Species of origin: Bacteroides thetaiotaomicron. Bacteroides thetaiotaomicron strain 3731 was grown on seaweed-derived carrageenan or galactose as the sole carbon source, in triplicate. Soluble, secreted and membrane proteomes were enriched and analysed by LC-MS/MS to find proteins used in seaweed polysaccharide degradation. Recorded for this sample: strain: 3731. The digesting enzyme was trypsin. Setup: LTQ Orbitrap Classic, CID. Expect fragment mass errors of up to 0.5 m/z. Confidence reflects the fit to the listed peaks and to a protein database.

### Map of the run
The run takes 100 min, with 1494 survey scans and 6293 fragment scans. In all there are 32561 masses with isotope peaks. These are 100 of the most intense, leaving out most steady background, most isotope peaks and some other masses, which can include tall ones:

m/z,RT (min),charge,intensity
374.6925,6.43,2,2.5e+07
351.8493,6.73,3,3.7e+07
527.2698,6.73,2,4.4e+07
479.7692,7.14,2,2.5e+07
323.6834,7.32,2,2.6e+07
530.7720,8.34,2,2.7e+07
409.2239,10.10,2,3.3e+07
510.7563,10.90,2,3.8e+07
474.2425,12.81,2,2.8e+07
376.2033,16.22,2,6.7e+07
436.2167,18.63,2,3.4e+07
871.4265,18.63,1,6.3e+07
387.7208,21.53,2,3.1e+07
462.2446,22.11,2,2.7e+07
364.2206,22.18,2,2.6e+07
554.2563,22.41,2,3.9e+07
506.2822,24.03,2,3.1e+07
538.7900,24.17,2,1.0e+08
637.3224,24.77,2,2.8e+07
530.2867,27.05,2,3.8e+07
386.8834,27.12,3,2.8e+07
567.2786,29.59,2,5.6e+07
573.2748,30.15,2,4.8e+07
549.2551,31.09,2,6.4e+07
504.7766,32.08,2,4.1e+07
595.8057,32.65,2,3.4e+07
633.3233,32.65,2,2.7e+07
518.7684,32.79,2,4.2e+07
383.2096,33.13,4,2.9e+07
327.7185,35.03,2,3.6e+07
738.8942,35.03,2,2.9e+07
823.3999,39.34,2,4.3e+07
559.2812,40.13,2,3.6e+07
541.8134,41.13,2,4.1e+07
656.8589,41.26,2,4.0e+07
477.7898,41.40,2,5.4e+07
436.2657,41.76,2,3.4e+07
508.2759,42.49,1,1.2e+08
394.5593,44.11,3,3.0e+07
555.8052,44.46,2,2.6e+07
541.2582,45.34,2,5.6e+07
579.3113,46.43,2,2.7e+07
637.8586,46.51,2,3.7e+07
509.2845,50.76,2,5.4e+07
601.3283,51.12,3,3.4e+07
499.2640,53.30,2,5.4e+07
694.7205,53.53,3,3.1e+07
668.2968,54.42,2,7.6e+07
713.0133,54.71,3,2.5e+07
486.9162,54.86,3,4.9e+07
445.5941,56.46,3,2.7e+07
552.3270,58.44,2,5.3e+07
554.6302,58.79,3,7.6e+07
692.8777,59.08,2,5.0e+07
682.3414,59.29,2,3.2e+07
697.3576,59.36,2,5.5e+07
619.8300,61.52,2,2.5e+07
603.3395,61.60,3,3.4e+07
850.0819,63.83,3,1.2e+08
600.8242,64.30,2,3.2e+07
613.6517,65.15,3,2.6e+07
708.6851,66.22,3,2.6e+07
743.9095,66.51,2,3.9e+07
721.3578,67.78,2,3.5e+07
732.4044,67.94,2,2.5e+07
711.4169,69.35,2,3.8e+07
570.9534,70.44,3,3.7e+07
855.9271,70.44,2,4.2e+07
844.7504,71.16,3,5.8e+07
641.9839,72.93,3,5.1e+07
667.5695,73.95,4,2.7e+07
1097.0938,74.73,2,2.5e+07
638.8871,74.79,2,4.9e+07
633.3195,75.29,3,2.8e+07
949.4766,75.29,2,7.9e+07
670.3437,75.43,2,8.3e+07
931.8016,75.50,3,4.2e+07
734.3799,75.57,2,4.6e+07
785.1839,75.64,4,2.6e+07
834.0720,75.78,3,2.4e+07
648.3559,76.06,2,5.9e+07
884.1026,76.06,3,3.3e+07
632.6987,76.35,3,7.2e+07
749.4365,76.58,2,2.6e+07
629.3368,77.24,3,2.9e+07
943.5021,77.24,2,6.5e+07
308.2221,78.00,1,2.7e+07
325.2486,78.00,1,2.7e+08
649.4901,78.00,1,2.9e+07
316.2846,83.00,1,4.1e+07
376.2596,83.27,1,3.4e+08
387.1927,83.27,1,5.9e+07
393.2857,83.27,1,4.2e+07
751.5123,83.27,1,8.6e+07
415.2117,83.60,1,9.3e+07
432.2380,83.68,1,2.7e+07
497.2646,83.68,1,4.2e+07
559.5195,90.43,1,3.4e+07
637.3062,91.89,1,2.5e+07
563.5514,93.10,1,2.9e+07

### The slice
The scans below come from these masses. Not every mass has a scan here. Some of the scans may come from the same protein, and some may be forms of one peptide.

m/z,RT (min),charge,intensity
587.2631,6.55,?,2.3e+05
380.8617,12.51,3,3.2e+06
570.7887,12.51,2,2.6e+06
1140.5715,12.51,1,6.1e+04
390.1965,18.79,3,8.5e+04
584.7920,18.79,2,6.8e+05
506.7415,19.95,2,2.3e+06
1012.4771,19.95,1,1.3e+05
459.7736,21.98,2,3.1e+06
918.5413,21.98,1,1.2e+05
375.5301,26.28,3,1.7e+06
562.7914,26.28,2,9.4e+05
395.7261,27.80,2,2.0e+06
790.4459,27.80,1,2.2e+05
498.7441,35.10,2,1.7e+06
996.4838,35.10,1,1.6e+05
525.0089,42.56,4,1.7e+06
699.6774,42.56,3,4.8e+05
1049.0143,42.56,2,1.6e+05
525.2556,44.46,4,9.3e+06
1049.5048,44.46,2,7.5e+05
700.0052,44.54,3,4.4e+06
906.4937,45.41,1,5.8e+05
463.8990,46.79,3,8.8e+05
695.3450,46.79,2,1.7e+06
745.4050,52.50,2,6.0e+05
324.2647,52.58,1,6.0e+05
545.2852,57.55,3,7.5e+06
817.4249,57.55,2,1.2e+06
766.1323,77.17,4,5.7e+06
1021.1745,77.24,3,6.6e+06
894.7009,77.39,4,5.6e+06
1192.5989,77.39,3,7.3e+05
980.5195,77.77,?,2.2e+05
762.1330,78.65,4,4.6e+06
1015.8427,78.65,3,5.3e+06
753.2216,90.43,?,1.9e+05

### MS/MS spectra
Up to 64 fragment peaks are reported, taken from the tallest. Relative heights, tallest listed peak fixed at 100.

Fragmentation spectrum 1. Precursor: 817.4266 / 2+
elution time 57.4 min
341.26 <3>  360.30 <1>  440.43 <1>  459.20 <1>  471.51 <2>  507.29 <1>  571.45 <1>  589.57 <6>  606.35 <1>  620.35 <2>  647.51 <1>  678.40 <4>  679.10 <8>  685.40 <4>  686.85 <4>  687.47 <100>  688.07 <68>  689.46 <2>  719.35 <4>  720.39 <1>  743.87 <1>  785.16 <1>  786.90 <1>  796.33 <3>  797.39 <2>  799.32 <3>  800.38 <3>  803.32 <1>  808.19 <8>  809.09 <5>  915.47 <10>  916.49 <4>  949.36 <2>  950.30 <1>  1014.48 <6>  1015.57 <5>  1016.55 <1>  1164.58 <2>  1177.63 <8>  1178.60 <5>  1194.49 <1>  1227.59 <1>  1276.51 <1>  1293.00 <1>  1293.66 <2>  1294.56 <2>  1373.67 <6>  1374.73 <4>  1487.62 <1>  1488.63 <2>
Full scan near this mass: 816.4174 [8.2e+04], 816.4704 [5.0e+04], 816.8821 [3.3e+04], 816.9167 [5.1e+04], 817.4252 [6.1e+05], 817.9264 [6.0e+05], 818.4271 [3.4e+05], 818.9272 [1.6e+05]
Peptide: FIPVYVTENMVGHK
Confidence in the match: 0.99
Source protein: Small ribosomal subunit protein uS19 (rpsS, Q8A480)
Matched peaks: 341.26 y3 | 589.57 y10^2 | 678.40 y12-H2O^2 | 685.40 y6 | 687.47 y12^2 | 719.35 b6 | 720.39 b6 isotope | 796.33 y7-H2O | 808.19 prec-H2O^2 | 915.47 y8 | 916.49 y8 isotope | 1014.48 y9 | 1015.57 y9 isotope | 1177.63 y10 | 1178.60 y10 isotope | 1293.66 b11 | 1294.56 b11 isotope | 1373.67 y12 | 1374.73 y12 isotope

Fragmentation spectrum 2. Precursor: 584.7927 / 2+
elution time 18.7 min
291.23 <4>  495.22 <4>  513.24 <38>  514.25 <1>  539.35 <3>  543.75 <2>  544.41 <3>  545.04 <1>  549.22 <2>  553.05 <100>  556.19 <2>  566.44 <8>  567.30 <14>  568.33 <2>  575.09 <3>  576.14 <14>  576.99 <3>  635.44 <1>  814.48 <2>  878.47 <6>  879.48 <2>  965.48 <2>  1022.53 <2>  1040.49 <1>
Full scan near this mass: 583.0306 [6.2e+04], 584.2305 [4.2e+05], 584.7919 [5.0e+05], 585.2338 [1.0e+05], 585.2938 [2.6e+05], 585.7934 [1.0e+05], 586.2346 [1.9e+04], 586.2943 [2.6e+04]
Peptide: RIFAM[Oxidation]NESGK
Confidence in the match: 0.90
Source protein: Small ribosomal subunit protein uS19 (rpsS, Q8A480)
Matched peaks: 291.23 y3 | 576.14 prec-H2O^2 | 635.44 b5 | 878.47 b7 | 879.48 b7 isotope | 965.48 b8 | 1022.53 b9

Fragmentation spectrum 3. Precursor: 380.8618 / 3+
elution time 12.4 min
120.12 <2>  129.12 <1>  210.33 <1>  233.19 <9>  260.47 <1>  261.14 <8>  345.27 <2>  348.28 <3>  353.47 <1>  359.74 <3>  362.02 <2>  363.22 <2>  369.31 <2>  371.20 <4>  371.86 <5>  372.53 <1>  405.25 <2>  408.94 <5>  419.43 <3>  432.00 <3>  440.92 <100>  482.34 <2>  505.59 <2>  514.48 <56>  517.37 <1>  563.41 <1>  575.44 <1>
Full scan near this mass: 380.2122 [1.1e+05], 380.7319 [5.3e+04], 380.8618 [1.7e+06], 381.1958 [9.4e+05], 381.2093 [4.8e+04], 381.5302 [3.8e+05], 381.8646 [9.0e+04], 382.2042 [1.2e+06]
Peptide: IFAM[Oxidation]NESGKK
Confidence in the match: 0.90
Source protein: Small ribosomal subunit protein uS19 (rpsS, Q8A480)
Matched peaks: 233.19 a2 | 261.14 b2 | 419.43 y4 | 440.92 y8^2 | 514.48 y9^2

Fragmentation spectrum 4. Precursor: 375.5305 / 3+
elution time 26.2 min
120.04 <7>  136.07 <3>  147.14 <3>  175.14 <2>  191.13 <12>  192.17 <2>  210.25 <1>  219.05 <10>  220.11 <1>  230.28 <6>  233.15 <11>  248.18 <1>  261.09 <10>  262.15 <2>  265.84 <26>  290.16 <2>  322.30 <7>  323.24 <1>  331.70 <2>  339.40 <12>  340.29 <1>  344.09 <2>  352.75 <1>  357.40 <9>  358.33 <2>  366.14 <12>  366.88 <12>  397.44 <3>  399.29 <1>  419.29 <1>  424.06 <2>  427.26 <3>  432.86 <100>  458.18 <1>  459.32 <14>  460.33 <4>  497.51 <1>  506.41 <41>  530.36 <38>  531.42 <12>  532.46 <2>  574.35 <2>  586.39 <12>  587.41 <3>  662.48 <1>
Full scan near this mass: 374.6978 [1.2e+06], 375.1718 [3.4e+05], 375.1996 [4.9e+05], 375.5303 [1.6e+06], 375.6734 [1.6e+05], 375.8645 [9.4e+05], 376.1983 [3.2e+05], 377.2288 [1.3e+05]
Compared with scan 3, the neutral mass is about 15.99 Da lighter. Recurring here: that scan's b2. Shifted by that mass, divided by the ion's charge: scan 3's y8^2 to 432.86, y9^2 to 506.41.
Peptide: IFAMNESGKK
Confidence in the match: 0.99
Source protein: Small ribosomal subunit protein uS19 (rpsS, Q8A480)
Matched peaks: 120.04 imm(F) | 147.14 y1 | 233.15 a2 | 261.09 b2 | 265.84 y5-H2O^2 | 432.86 y8^2 | 506.41 y9^2

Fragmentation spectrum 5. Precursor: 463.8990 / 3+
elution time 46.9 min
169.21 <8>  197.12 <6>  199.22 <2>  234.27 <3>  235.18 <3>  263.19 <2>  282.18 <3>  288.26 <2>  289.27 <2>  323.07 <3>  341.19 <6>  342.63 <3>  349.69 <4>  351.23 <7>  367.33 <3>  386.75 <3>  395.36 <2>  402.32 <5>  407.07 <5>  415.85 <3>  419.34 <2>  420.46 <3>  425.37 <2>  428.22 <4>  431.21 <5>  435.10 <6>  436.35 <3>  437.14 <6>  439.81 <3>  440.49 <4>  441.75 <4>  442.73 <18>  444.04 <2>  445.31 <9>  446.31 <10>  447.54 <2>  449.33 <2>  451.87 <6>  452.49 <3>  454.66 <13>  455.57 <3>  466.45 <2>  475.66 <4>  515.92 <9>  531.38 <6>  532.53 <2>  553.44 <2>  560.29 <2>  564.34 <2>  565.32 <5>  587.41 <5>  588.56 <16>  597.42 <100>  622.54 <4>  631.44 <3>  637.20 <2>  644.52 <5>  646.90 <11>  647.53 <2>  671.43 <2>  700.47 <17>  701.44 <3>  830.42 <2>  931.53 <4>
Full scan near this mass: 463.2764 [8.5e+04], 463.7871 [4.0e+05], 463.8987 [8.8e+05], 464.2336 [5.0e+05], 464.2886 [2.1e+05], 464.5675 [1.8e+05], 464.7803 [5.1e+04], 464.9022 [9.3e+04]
Peptide: PVYVTENM[Oxidation]VGHK
Confidence in the match: 0.99
Source protein: Small ribosomal subunit protein uS19 (rpsS, Q8A480)
Matched peaks: 169.21 a2 | 197.12 b2 | 341.19 y3 | 351.23 y6^2 | 415.85 y7^2 | 515.92 y9^2 | 560.29 b5 | 587.41 y5 | 588.56 y10-H2O^2 | 597.42 y10^2 | 646.90 y11^2 | 830.42 y7 | 931.53 y8

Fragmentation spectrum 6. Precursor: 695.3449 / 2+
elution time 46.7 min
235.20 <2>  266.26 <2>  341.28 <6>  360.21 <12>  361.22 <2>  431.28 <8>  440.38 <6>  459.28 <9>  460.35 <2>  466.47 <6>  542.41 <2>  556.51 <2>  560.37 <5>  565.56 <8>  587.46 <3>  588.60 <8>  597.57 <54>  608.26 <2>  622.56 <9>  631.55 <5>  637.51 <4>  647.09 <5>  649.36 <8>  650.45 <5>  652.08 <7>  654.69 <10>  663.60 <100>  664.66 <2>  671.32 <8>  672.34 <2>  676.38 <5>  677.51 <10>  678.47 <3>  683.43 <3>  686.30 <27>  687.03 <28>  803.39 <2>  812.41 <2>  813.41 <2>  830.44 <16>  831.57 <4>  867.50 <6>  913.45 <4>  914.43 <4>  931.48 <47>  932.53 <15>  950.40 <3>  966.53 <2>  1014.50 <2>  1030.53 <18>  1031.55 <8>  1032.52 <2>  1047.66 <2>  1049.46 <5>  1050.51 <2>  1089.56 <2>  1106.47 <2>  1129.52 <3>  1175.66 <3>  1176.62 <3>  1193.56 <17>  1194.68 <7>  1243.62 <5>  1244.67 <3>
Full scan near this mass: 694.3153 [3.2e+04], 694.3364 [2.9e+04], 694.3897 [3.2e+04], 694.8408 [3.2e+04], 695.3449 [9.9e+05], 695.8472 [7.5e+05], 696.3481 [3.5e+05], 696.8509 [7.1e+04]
Same neutral mass as scan 5, at another charge and at about the same time. The peaks in common include that scan's b5, y3, y5, y7, y8 and y10^2.
Peptide: PVYVTENM[Oxidation]VGHK
Confidence in the match: 0.99
Source protein: Small ribosomal subunit protein uS19 (rpsS, Q8A480)
Matched peaks: 341.28 y3 | 360.21 b3 | 361.22 b3 isotope | 431.28 a4 | 440.38 y4 | 459.28 b4 | 460.35 b4 isotope | 542.41 b5-H2O | 560.37 b5 | 587.46 y5 | 597.57 y10^2 | 622.56 b11^2 | 671.32 b6-H2O | 686.30 prec-H2O^2 | 803.39 b7 | 812.41 y7-H2O | 830.44 y7 | 831.57 y7 isotope | 913.45 y8-H2O | 931.48 y8 | 932.53 y8 isotope | 950.40 b8 | 1030.53 y9 | 1049.46 b9 | 1050.51 b9 isotope | 1089.56 b10-NH3 | 1106.47 b10 | 1175.66 y10-H2O | 1193.56 y10 | 1194.68 y10 isotope | 1243.62 b11 | 1244.67 b11 isotope

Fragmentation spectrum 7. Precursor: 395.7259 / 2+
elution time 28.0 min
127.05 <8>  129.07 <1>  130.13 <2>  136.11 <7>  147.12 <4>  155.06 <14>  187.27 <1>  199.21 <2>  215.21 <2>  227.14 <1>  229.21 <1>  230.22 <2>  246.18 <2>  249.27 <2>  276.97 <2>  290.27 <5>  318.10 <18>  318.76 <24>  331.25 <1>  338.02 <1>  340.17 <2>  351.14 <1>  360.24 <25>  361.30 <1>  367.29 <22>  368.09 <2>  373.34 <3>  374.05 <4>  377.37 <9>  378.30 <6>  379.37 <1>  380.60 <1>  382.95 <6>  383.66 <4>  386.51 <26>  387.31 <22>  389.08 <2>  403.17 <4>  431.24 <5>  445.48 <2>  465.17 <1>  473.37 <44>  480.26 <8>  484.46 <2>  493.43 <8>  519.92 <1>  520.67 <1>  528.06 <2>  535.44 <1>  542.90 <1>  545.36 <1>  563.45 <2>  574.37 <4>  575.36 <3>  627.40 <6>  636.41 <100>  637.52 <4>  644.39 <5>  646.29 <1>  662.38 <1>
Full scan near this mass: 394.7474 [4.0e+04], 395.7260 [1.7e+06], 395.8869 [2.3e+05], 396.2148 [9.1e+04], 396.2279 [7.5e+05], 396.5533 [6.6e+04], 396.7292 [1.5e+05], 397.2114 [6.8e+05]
Peptide: GPYINVK
Confidence in the match: 0.99
Source protein: Small ribosomal subunit protein uS19 (rpsS, Q8A480)
Matched peaks: 127.05 a2 | 130.13 y1-NH3 | 136.11 imm(Y) | 147.12 y1 | 155.06 b2 | 246.18 y2 | 290.27 a3 | 318.10 b3 | 318.76 y5^2 | 360.24 y3 | 361.30 y3 isotope | 367.29 y6^2 | 386.51 prec-H2O^2 | 431.24 b4 | 473.37 y4 | 627.40 b6-NH3 | 636.41 y5 | 637.52 y5 isotope | 644.39 b6

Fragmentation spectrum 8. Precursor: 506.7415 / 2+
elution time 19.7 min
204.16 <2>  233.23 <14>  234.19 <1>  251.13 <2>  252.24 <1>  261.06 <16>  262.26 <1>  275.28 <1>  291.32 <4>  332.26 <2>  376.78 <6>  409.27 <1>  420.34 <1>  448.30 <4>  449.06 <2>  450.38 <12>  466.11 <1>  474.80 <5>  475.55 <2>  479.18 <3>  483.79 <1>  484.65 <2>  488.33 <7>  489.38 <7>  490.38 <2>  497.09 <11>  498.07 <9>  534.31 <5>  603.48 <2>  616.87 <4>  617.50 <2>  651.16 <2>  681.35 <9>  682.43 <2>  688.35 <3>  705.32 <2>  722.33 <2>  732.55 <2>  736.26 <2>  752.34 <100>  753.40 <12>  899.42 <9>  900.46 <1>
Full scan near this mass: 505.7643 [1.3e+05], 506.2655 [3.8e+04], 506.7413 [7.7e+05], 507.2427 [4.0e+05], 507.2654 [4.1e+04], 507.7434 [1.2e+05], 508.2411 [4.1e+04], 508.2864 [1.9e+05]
Relative to scan 3, this peptide measures about 128.10 Da lighter. The peaks in common include scan 3's b2. Moved by the same mass, divided by the ion's charge: scan 3's y4 to 291.32 (y3 here), y8^2 to 376.78 (y7^2 here), y9^2 to 450.38 (y8^2 here).
Peptide: IFAM[Oxidation]NESGK
Confidence in the match: 0.99
Source protein: Small ribosomal subunit protein uS19 (rpsS, Q8A480)
Matched peaks: 204.16 y2 | 233.23 a2 | 261.06 b2 | 291.32 y3 | 332.26 b3 | 376.78 y7^2 | 450.38 y8^2 | 479.18 b4 | 534.31 y5 | 681.35 y6 | 682.43 y6 isotope | 722.33 b6 | 752.34 y7 | 753.40 y7 isotope | 899.42 y8 | 900.46 y8 isotope

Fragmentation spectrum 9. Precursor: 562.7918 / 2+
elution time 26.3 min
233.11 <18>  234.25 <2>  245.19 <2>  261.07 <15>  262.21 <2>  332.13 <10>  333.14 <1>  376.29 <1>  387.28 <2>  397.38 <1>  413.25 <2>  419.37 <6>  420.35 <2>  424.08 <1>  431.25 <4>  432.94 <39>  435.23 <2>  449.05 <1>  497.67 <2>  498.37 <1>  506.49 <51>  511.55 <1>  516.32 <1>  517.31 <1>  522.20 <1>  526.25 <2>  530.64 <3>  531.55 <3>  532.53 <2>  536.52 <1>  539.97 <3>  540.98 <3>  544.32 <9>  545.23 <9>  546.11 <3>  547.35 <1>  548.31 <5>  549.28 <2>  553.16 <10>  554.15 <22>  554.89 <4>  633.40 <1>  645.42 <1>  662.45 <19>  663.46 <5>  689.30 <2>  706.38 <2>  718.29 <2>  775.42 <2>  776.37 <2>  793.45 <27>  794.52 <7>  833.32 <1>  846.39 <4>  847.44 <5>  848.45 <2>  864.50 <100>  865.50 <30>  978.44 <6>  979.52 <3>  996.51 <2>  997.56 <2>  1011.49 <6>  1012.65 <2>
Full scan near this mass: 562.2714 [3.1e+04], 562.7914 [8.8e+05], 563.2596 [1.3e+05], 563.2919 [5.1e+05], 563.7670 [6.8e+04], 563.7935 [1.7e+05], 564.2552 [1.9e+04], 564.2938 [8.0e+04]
Same neutral mass as scan 4, in a different charge state and at about the same time. The peaks in common include that scan's b2, y8^2 and y9^2.
Peptide: IFAMNESGKK
Confidence in the match: 0.99
Source protein: Small ribosomal subunit protein uS19 (rpsS, Q8A480)
Matched peaks: 233.11 a2 | 261.07 b2 | 332.13 y3 or b3 | 419.37 y4 | 420.35 y4 isotope | 432.94 y8^2 | 506.49 y9^2 | 548.31 y5 | 662.45 y6 | 663.46 y6 isotope | 706.38 b6 | 793.45 y7 or b7 | 846.39 y8-H2O | 847.44 y8-NH3 | 848.45 y8-NH3 isotope | 864.50 y8 | 865.50 y8 isotope | 978.44 b9 | 979.52 b9 isotope | 1011.49 y9 | 1012.65 y9 isotope

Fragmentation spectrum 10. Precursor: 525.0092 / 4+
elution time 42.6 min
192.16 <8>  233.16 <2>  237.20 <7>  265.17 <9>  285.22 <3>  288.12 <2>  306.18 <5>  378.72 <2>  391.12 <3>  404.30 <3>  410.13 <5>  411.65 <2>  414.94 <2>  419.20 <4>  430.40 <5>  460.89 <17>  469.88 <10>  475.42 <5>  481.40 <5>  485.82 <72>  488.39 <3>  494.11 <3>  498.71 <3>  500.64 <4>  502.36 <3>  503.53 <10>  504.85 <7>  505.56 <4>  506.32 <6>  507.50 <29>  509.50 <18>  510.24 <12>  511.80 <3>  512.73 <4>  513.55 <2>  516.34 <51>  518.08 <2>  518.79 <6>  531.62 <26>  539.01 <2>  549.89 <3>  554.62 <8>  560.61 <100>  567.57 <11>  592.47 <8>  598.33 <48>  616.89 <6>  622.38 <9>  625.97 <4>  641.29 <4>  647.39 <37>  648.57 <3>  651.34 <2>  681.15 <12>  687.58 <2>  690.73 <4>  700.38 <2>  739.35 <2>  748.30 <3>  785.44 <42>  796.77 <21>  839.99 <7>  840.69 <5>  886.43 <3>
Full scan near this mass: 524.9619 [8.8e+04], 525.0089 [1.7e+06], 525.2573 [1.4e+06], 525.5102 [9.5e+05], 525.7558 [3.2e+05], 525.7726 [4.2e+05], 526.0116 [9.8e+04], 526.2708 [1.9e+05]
Peptide: ASM[Oxidation]ISPDFVGHTVAVHNGNK
Confidence in the match: 0.99
Source protein: Small ribosomal subunit protein uS19 (rpsS, Q8A480)
Matched peaks: 288.12 b3-H2O | 306.18 b3 | 419.20 b4 | 460.89 y13^3 | 506.32 b5 | 531.62 y15^3 | 539.01 y10^2 | 560.61 y16^3 | 567.57 y11^2 | 598.33 y17^3 | 616.89 y12^2 | 647.39 y18^3 | 739.35 y7 | 796.77 y15^2 | 839.99 y16^2

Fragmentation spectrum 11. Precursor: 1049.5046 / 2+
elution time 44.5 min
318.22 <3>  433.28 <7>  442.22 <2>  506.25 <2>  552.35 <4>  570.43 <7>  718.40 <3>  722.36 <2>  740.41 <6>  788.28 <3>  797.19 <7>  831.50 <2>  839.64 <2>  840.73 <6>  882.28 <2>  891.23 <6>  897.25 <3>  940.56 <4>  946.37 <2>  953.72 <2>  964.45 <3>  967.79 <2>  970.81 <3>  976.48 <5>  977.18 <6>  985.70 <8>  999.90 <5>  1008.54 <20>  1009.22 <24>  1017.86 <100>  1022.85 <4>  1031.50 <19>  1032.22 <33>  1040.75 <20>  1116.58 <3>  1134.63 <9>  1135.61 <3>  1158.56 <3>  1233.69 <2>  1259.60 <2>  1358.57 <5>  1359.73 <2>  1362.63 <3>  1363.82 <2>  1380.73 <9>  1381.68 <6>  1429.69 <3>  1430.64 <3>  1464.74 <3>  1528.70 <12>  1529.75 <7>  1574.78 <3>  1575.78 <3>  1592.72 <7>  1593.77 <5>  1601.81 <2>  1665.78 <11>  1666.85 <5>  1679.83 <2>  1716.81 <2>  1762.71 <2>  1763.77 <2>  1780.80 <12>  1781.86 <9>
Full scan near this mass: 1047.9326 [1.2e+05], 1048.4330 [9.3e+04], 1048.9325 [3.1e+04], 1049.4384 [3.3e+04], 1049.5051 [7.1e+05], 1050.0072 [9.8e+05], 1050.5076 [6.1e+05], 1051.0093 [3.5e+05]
Peptide: ASM[Oxidation]ISPDFVGHTVAVHN[Deamidated]GNK
Confidence in the match: 0.98
Source protein: Small ribosomal subunit protein uS19 (rpsS, Q8A480)
Matched peaks: 318.22 y3 | 433.28 y4 | 506.25 b5 | 552.35 y5-H2O | 570.43 y5 | 718.40 b7 | 722.36 y7-H2O | 740.41 y7 | 797.19 y15^2 | 839.64 y8 | 840.73 y16^2 | 897.25 y17^2 | 940.56 y9 | 946.37 b9-H2O | 964.45 b9 | 1040.75 prec-H2O^2 | 1116.58 y11-H2O | 1134.63 y11 | 1135.61 y11 isotope | 1158.56 b11 | 1233.69 y12 | 1259.60 b12 | 1358.57 b13 | 1359.73 b13 isotope | 1362.63 y13-H2O | 1380.73 y13 | 1381.68 y13 isotope | 1429.69 b14 | 1430.64 b14 isotope | 1528.70 b15 | 1529.75 b15 isotope | 1574.78 y15-H2O | 1592.72 y15 | 1593.77 y15 isotope | 1665.78 b16 | 1666.85 b16 isotope | 1679.83 y16 | 1762.71 b17-H2O | 1780.80 b17 | 1781.86 b17 isotope

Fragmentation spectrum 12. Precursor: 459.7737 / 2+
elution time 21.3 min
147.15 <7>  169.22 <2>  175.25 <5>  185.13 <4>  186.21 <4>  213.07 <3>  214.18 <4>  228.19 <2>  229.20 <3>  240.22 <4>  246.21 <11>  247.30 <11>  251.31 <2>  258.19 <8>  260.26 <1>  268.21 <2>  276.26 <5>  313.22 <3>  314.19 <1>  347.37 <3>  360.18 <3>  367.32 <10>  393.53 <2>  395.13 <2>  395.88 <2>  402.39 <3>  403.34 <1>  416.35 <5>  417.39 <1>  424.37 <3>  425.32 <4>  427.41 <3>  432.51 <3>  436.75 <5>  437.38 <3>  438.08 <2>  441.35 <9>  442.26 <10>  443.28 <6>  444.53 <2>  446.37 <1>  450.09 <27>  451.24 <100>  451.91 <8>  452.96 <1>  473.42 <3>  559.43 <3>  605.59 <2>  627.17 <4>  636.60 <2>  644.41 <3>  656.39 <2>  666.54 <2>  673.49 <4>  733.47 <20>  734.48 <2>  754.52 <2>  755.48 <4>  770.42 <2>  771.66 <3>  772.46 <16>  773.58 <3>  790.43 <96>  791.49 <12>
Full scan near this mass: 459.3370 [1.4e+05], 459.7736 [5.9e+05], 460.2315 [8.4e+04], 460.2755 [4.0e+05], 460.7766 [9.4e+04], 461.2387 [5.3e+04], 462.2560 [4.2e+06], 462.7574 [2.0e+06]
Against scan 7, the neutral mass is about 128.10 Da heavier. Recurring here: scan 7's y1, y2, y3, y4 and y6^2. Moved by the same mass: scan 7's b4 to 559.43 (b5 here), b6 to 772.46 (b7 here).
Peptide: KGPYINVK
Confidence in the match: 0.99
Source protein: Small ribosomal subunit protein uS19 (rpsS, Q8A480)
Matched peaks: 147.15 y1 | 169.22 b2-NH3 | 186.21 b2 | 228.19 y2-H2O | 229.20 y2-NH3 | 246.21 y2 | 360.18 y3 | 367.32 y6^2 | 473.42 y4 | 559.43 b5 | 656.39 b6-NH3 | 673.49 b6 | 733.47 y6 | 734.48 y6 isotope | 755.48 b7-NH3 | 772.46 b7 | 773.58 b7 isotope | 790.43 y7 | 791.49 y7 isotope

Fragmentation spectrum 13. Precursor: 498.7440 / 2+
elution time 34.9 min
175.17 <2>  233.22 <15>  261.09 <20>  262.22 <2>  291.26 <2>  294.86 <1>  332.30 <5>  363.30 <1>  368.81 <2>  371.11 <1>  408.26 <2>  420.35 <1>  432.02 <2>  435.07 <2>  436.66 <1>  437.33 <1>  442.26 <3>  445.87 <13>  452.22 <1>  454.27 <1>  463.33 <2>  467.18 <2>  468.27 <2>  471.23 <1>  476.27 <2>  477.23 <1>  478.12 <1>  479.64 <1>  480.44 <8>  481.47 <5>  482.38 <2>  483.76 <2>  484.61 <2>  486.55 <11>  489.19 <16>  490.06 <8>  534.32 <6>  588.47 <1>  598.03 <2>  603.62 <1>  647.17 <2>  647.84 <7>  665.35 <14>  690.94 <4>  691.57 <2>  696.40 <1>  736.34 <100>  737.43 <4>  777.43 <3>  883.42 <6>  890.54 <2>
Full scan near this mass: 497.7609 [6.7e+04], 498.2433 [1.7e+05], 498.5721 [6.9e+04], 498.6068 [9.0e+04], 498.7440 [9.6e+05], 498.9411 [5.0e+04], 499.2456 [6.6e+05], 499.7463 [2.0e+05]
Relative to scan 8, the neutral mass is about 15.99 Da lighter. Recurring here: scan 8's b2, b3 and y5. Moved by the same mass, divided by the ion's charge: scan 8's b4 to 463.33, y6 to 665.35, y7 to 736.34, y8 to 883.42, y8^2 to 442.26.
Peptide: IFAMNESGK
Confidence in the match: 0.99
Source protein: Small ribosomal subunit protein uS19 (rpsS, Q8A480)
Matched peaks: 233.22 a2 | 261.09 b2 | 332.30 b3 | 442.26 y8^2 | 463.33 b4 | 534.32 y5 | 665.35 y6 | 736.34 y7 | 737.43 y7 isotope | 883.42 y8

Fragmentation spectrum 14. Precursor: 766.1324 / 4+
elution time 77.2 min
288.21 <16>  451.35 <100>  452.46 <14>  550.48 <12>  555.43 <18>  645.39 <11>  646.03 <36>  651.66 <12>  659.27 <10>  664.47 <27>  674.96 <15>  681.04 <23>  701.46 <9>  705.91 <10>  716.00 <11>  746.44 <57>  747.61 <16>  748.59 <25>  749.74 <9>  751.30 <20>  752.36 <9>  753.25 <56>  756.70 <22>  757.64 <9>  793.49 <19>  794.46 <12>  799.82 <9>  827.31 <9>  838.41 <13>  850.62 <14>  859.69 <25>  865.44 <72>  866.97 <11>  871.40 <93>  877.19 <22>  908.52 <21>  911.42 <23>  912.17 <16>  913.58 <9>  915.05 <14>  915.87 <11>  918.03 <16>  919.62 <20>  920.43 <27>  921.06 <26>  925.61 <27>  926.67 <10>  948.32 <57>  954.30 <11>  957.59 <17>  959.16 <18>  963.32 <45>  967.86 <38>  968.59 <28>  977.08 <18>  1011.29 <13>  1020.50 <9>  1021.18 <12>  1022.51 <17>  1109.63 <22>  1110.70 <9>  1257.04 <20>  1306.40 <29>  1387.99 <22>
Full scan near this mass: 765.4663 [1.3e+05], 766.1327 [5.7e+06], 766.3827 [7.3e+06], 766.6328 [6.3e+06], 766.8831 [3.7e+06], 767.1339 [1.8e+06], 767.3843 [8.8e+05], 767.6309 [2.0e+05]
Peptide: TTVLTTVEAFM[Oxidation]EAVKDSLSNDENVYLR
Confidence in the match: 0.99
Source protein: Integration host factor subunit beta (hup1, A0A0P0F3K5)
Matched peaks: 288.21 y2 | 451.35 y3 | 452.46 y3 isotope | 550.48 y4 | 555.43 y9^2 | 664.47 y5 | 705.91 b13^2 | 746.44 b14-H2O^2 | 793.49 y6 | 794.46 y6 isotope | 877.19 b16^2 | 908.52 y7 | 920.43 b17^2 | 977.08 b18^2 | 1020.50 b19^2 | 1022.51 y8 | 1109.63 y9 | 1110.70 y9 isotope | 1257.04 b23^2 | 1306.40 b24^2 | 1387.99 b25^2

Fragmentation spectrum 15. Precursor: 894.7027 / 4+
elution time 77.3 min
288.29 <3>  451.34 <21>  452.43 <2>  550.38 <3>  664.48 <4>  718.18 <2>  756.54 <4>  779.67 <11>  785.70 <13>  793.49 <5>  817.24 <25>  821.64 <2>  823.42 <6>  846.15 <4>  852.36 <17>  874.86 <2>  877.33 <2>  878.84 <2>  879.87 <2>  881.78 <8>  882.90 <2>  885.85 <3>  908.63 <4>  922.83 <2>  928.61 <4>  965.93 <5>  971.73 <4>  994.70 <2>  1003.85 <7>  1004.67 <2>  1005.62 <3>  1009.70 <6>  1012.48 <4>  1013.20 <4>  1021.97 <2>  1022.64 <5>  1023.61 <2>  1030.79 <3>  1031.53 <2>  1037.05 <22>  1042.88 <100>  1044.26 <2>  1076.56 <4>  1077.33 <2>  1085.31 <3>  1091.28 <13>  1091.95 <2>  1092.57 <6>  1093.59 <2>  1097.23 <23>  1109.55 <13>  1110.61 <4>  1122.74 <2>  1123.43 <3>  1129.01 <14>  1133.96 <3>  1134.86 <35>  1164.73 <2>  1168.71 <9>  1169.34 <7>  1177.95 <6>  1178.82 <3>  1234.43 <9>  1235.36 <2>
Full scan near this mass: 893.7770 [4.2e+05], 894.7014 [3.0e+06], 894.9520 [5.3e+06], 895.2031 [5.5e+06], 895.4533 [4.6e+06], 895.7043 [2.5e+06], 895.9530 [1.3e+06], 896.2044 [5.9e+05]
Against scan 14, this peptide measures about 514.28 Da heavier. The peaks in common include that scan's y2, y3, y4, y5, y6, y7, y8 and y9. Moved by the same mass, divided by the ion's charge: that scan's b17^2 to 1177.95 (b22^2 here), b18^2 to 1234.43 (b23^2 here).
Peptide: TGIDKTTVLTTVEAFM[Oxidation]EAVKDSLSNDENVYLR
Confidence in the match: 0.90
Source protein: Integration host factor subunit beta (hup1, A0A0P0F3K5)
Matched peaks: 288.29 y2 | 451.34 y3 | 452.43 y3 isotope | 550.38 y4 | 664.48 y5 | 779.67 b22-H2O^3 | 785.70 b22^3 | 793.49 y6 | 852.36 b24^3 | 908.63 y7 | 1022.64 y8 | 1023.61 y8 isotope | 1030.79 b10 | 1042.88 b29^3 | 1076.56 b20^2 | 1092.57 y9-NH3 | 1093.59 y9-NH3 isotope | 1097.23 b30^3 | 1109.55 y9 | 1110.61 y9 isotope | 1168.71 b22-H2O^2 | 1177.95 b22^2 | 1234.43 b23^2

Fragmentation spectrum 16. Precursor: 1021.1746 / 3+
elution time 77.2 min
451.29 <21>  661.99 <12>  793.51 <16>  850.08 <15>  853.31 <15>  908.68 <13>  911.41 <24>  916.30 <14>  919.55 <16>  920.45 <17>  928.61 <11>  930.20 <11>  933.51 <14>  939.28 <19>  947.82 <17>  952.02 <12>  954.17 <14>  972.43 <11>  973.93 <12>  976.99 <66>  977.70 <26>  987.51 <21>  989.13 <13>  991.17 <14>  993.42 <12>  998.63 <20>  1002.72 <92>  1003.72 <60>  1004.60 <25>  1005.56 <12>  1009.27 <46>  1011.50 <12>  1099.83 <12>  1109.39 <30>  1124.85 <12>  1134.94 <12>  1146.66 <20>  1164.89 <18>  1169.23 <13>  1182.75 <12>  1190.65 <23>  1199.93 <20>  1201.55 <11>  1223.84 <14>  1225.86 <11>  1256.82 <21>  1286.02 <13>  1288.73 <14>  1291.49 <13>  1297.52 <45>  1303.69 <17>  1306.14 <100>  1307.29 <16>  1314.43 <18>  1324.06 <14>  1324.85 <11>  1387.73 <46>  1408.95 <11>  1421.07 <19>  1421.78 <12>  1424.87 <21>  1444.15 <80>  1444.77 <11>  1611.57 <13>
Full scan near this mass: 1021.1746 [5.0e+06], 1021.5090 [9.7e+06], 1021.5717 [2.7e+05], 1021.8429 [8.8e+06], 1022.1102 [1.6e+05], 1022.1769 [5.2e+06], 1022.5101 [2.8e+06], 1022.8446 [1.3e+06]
The same neutral mass as scan 14, in a different charge state and at about the same time. The peaks in common include scan 14's b17^2, b18^2, b23^2, b24^2, b25^2, y3, y6 and y7.
Peptide: TTVLTTVEAFM[Oxidation]EAVKDSLSNDENVYLR
Confidence in the match: 0.90
Source protein: Integration host factor subunit beta (hup1, A0A0P0F3K5)
Matched peaks: 451.29 y3 | 793.51 y6 | 908.68 y7 | 920.45 b17^2 | 954.17 y25^3 | 976.99 b18^2 | 1011.50 b19-H2O^2 | 1109.39 y19^2 or y9 | 1134.94 b21^2 | 1190.65 b22-H2O^2 | 1199.93 b22^2 | 1256.82 b23^2 | 1297.52 b24-H2O^2 or b24-NH3^2 | 1306.14 b24^2 | 1324.06 y23^2 | 1387.73 b25^2 | 1424.87 y12 | 1444.15 b26^2

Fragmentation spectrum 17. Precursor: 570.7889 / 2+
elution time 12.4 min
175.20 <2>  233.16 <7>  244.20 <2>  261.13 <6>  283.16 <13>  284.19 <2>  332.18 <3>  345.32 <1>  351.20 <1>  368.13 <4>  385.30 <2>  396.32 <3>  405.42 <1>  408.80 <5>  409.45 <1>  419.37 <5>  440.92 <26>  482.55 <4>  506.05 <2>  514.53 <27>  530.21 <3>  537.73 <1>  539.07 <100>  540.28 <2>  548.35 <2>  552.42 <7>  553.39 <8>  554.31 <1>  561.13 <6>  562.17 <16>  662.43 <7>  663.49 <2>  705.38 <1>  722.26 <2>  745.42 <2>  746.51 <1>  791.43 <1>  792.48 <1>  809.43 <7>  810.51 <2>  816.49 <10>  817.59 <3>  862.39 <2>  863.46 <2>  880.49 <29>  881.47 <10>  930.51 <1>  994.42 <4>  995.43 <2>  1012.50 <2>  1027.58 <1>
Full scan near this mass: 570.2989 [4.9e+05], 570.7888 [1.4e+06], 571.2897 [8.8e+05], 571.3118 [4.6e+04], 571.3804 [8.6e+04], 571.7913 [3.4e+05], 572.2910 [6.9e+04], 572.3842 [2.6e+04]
The same neutral mass as scan 3, at another charge and at about the same time. Recurring here: that scan's b2, y4, y8^2 and y9^2.
Peptide: IFAM[Oxidation]NESGKK
Confidence in the match: 0.99
Source protein: Small ribosomal subunit protein uS19 (rpsS, Q8A480)
Matched peaks: 233.16 a2 | 261.13 b2 | 419.37 y4 | 440.92 y8^2 | 514.53 y9^2 | 530.21 y5-H2O | 548.35 y5 | 562.17 prec-H2O^2 | 662.43 y6 | 663.49 y6 isotope | 722.26 b6 | 863.46 y8-NH3 | 880.49 y8 | 881.47 y8 isotope | 994.42 b9 | 995.43 b9 isotope

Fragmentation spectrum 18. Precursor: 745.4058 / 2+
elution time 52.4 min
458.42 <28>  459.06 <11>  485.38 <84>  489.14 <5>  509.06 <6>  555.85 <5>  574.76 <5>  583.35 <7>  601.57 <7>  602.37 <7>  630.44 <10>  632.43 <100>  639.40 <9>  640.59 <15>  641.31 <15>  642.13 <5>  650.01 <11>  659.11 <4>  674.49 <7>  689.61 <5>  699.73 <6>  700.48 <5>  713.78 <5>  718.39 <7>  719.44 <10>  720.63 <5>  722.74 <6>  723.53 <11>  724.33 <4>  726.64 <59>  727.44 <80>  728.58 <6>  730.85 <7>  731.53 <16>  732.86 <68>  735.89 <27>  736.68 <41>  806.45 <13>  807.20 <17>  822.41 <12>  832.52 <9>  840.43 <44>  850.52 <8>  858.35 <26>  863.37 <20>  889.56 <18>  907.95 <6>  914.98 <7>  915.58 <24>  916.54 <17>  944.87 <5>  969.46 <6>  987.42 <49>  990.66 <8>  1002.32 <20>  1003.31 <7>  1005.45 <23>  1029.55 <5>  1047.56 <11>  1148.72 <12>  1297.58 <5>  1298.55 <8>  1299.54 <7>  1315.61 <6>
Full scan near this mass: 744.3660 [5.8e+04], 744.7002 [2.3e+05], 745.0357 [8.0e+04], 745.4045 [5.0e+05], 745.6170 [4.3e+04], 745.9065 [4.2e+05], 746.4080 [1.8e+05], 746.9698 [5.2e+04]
Peptide: VLETGTGTVFPNVR
Confidence in the match: 0.99
Source protein: Peptidyl-prolyl cis-trans isomerase (mip, A0A0P0FNF7)
Matched peaks: 485.38 y4 | 583.35 b6-H2O | 630.44 a7 or y12-H2O^2 | 632.43 y5 | 639.40 y12^2 | 731.53 y6 | 736.68 prec-H2O^2 | 832.52 y7 | 840.43 b9-H2O | 889.56 y8 | 990.66 y9 | 1005.45 b10 | 1029.55 y10-H2O | 1047.56 y10 | 1148.72 y11 | 1315.61 b13

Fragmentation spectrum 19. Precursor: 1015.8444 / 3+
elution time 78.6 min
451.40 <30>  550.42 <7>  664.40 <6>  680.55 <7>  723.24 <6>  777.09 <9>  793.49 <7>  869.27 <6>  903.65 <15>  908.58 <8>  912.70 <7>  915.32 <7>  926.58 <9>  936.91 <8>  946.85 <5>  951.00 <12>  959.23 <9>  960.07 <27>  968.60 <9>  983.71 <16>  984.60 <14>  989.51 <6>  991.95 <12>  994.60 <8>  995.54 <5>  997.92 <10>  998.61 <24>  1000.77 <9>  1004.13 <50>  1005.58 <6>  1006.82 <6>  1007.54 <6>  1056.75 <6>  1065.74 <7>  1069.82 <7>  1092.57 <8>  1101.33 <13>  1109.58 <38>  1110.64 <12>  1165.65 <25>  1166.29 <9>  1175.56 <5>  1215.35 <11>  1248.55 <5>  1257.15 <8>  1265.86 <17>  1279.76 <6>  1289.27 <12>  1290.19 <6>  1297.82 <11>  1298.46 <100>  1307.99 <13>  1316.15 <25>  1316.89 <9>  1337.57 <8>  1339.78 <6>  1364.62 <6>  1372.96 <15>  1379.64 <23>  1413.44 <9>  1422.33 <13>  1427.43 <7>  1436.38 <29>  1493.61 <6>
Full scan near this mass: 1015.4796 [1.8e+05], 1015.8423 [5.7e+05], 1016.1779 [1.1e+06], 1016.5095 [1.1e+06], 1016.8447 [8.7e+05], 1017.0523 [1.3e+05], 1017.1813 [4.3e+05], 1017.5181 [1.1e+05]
Relative to scan 14, this peptide measures about 15.99 Da lighter. Recurring here: scan 14's y3, y4, y5, y6, y7 and y9. Shifted by that mass, divided by the ion's charge: scan 14's b16^2 to 869.27, b17^2 to 912.70, b23^2 to 1248.55, b24^2 to 1298.46, b25^2 to 1379.64.
Peptide: TTVLTTVEAFMEAVKDSLSNDENVYLR
Confidence in the match: 0.99
Source protein: Integration host factor subunit beta (hup1, A0A0P0F3K5)
Matched peaks: 451.40 y3 | 550.42 y4 | 664.40 y5 | 777.09 y13^2 | 793.49 y6 | 869.27 b16^2 | 903.65 b17-H2O^2 | 908.58 y7 | 912.70 b17^2 | 926.58 y16^2 | 960.07 b18-H2O^2 | 991.95 y17^2 | 1005.58 y8-NH3 | 1065.74 y18^2 | 1069.82 b20^2 | 1101.33 y19^2 | 1109.58 y9 | 1110.64 y9 isotope | 1165.65 y20^2 | 1215.35 y21^2 | 1248.55 b23^2 | 1265.86 y22^2 | 1289.27 b24-H2O^2 | 1298.46 b24^2 | 1316.15 y23^2 | 1372.96 y24^2 | 1379.64 b25^2 | 1413.44 y25-H2O^2 | 1422.33 y25^2 | 1427.43 b26-H2O^2 | 1436.38 b26^2 | 1493.61 b14

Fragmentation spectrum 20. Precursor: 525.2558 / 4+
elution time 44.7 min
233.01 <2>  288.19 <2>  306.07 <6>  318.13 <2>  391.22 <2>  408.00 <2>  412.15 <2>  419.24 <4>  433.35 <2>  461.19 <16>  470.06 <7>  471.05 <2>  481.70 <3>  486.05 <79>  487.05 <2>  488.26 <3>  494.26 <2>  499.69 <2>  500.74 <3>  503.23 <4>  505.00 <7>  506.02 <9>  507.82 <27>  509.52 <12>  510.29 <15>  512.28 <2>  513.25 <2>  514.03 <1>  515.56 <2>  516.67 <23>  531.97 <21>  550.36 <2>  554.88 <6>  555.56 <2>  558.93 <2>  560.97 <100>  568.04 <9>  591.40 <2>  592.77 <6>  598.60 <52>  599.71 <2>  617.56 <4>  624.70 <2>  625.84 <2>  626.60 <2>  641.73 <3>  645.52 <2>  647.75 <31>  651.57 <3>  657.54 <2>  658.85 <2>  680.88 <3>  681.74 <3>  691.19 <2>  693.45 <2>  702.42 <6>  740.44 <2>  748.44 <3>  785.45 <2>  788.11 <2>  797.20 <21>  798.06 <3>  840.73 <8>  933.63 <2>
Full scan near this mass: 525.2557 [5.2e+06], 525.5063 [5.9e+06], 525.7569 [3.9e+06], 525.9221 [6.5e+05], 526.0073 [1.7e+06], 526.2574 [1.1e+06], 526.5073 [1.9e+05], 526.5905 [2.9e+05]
Same neutral mass as scan 11, in a different charge state and at about the same time. Shared peaks include that scan's b5, y3, y15^2 and y16^2.
Peptide: ASM[Oxidation]ISPDFVGHTVAVHN[Deamidated]GNK
Confidence in the match: 0.90
Other candidates: ASM[Oxidation]ISPDFVGHTVAVHNGN[Deamidated]K (0.05)
Positional isomers that this scan does not fully resolve.
Source protein: Small ribosomal subunit protein uS19 (rpsS, Q8A480)
Matched peaks for the leading candidate: 306.07 b3 | 318.13 y3 | 419.24 b4 | 461.19 y13^3 | 488.26 b5-H2O | 506.02 b5 | 531.97 y15^3 | 560.97 y16^3 | 568.04 y11^2 | 598.60 y17^3 | 617.56 y12^2 | 647.75 y18^3 | 748.44 y14^2 | 797.20 y15^2 | 840.73 y16^2

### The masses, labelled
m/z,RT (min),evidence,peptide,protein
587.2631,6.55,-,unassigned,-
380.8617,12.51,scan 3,IFAM[Oxidation]NESGKK,rpsS
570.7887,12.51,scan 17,IFAM[Oxidation]NESGKK,rpsS
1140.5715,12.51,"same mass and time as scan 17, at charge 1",IFAM[Oxidation]NESGKK,rpsS
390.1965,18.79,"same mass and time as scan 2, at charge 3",RIFAM[Oxidation]NESGK,rpsS
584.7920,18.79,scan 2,RIFAM[Oxidation]NESGK,rpsS
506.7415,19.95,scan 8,IFAM[Oxidation]NESGK,rpsS
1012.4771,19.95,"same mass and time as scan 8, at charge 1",IFAM[Oxidation]NESGK,rpsS
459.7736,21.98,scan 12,KGPYINVK,rpsS
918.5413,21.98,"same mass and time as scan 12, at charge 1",KGPYINVK,rpsS
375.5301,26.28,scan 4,IFAMNESGKK,rpsS
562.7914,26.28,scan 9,IFAMNESGKK,rpsS
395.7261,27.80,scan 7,GPYINVK,rpsS
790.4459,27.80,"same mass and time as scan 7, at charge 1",GPYINVK,rpsS
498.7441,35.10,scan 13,IFAMNESGK,rpsS
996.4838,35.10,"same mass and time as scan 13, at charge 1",IFAMNESGK,rpsS
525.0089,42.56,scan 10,ASM[Oxidation]ISPDFVGHTVAVHNGNK,rpsS
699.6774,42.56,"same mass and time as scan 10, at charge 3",ASM[Oxidation]ISPDFVGHTVAVHNGNK,rpsS
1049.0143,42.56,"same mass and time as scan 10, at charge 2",ASM[Oxidation]ISPDFVGHTVAVHNGNK,rpsS
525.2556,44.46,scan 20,ASM[Oxidation]ISPDFVGHTVAVHN[Deamidated]GNK (site uncertain),rpsS
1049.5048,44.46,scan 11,ASM[Oxidation]ISPDFVGHTVAVHN[Deamidated]GNK,rpsS
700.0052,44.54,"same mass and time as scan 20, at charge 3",ASM[Oxidation]ISPDFVGHTVAVHN[Deamidated]GNK (site uncertain),rpsS
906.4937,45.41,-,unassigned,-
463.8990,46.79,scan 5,PVYVTENM[Oxidation]VGHK,rpsS
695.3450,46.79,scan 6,PVYVTENM[Oxidation]VGHK,rpsS
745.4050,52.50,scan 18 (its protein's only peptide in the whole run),VLETGTGTVFPNVR,mip (rests on one peptide)
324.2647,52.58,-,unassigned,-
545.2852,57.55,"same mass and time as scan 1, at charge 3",FIPVYVTENMVGHK,rpsS
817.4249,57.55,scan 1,FIPVYVTENMVGHK,rpsS
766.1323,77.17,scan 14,TTVLTTVEAFM[Oxidation]EAVKDSLSNDENVYLR,hup1
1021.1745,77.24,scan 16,TTVLTTVEAFM[Oxidation]EAVKDSLSNDENVYLR,hup1
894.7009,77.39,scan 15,TGIDKTTVLTTVEAFM[Oxidation]EAVKDSLSNDENVYLR,hup1
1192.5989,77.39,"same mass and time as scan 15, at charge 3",TGIDKTTVLTTVEAFM[Oxidation]EAVKDSLSNDENVYLR,hup1
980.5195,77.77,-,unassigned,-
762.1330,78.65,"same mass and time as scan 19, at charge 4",TTVLTTVEAFMEAVKDSLSNDENVYLR,hup1
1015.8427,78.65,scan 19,TTVLTTVEAFMEAVKDSLSNDENVYLR,hup1
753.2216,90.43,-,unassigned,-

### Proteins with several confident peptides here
- Scans 1, 2, 3, 4, 5, 6, 7, 8, 9, 10, 11, 12, 13, 17 and 20: 8 peptides of Small ribosomal subunit protein uS19 (rpsS, Q8A480). These scans cover residues 7-14, 18-28 and 37-70 of its 89 residues.
- Scans 14, 15, 16 and 19: 2 peptides of Integration host factor subunit beta (hup1, A0A0P0F3K5). These scans cover residues 14-45 of its 91 residues.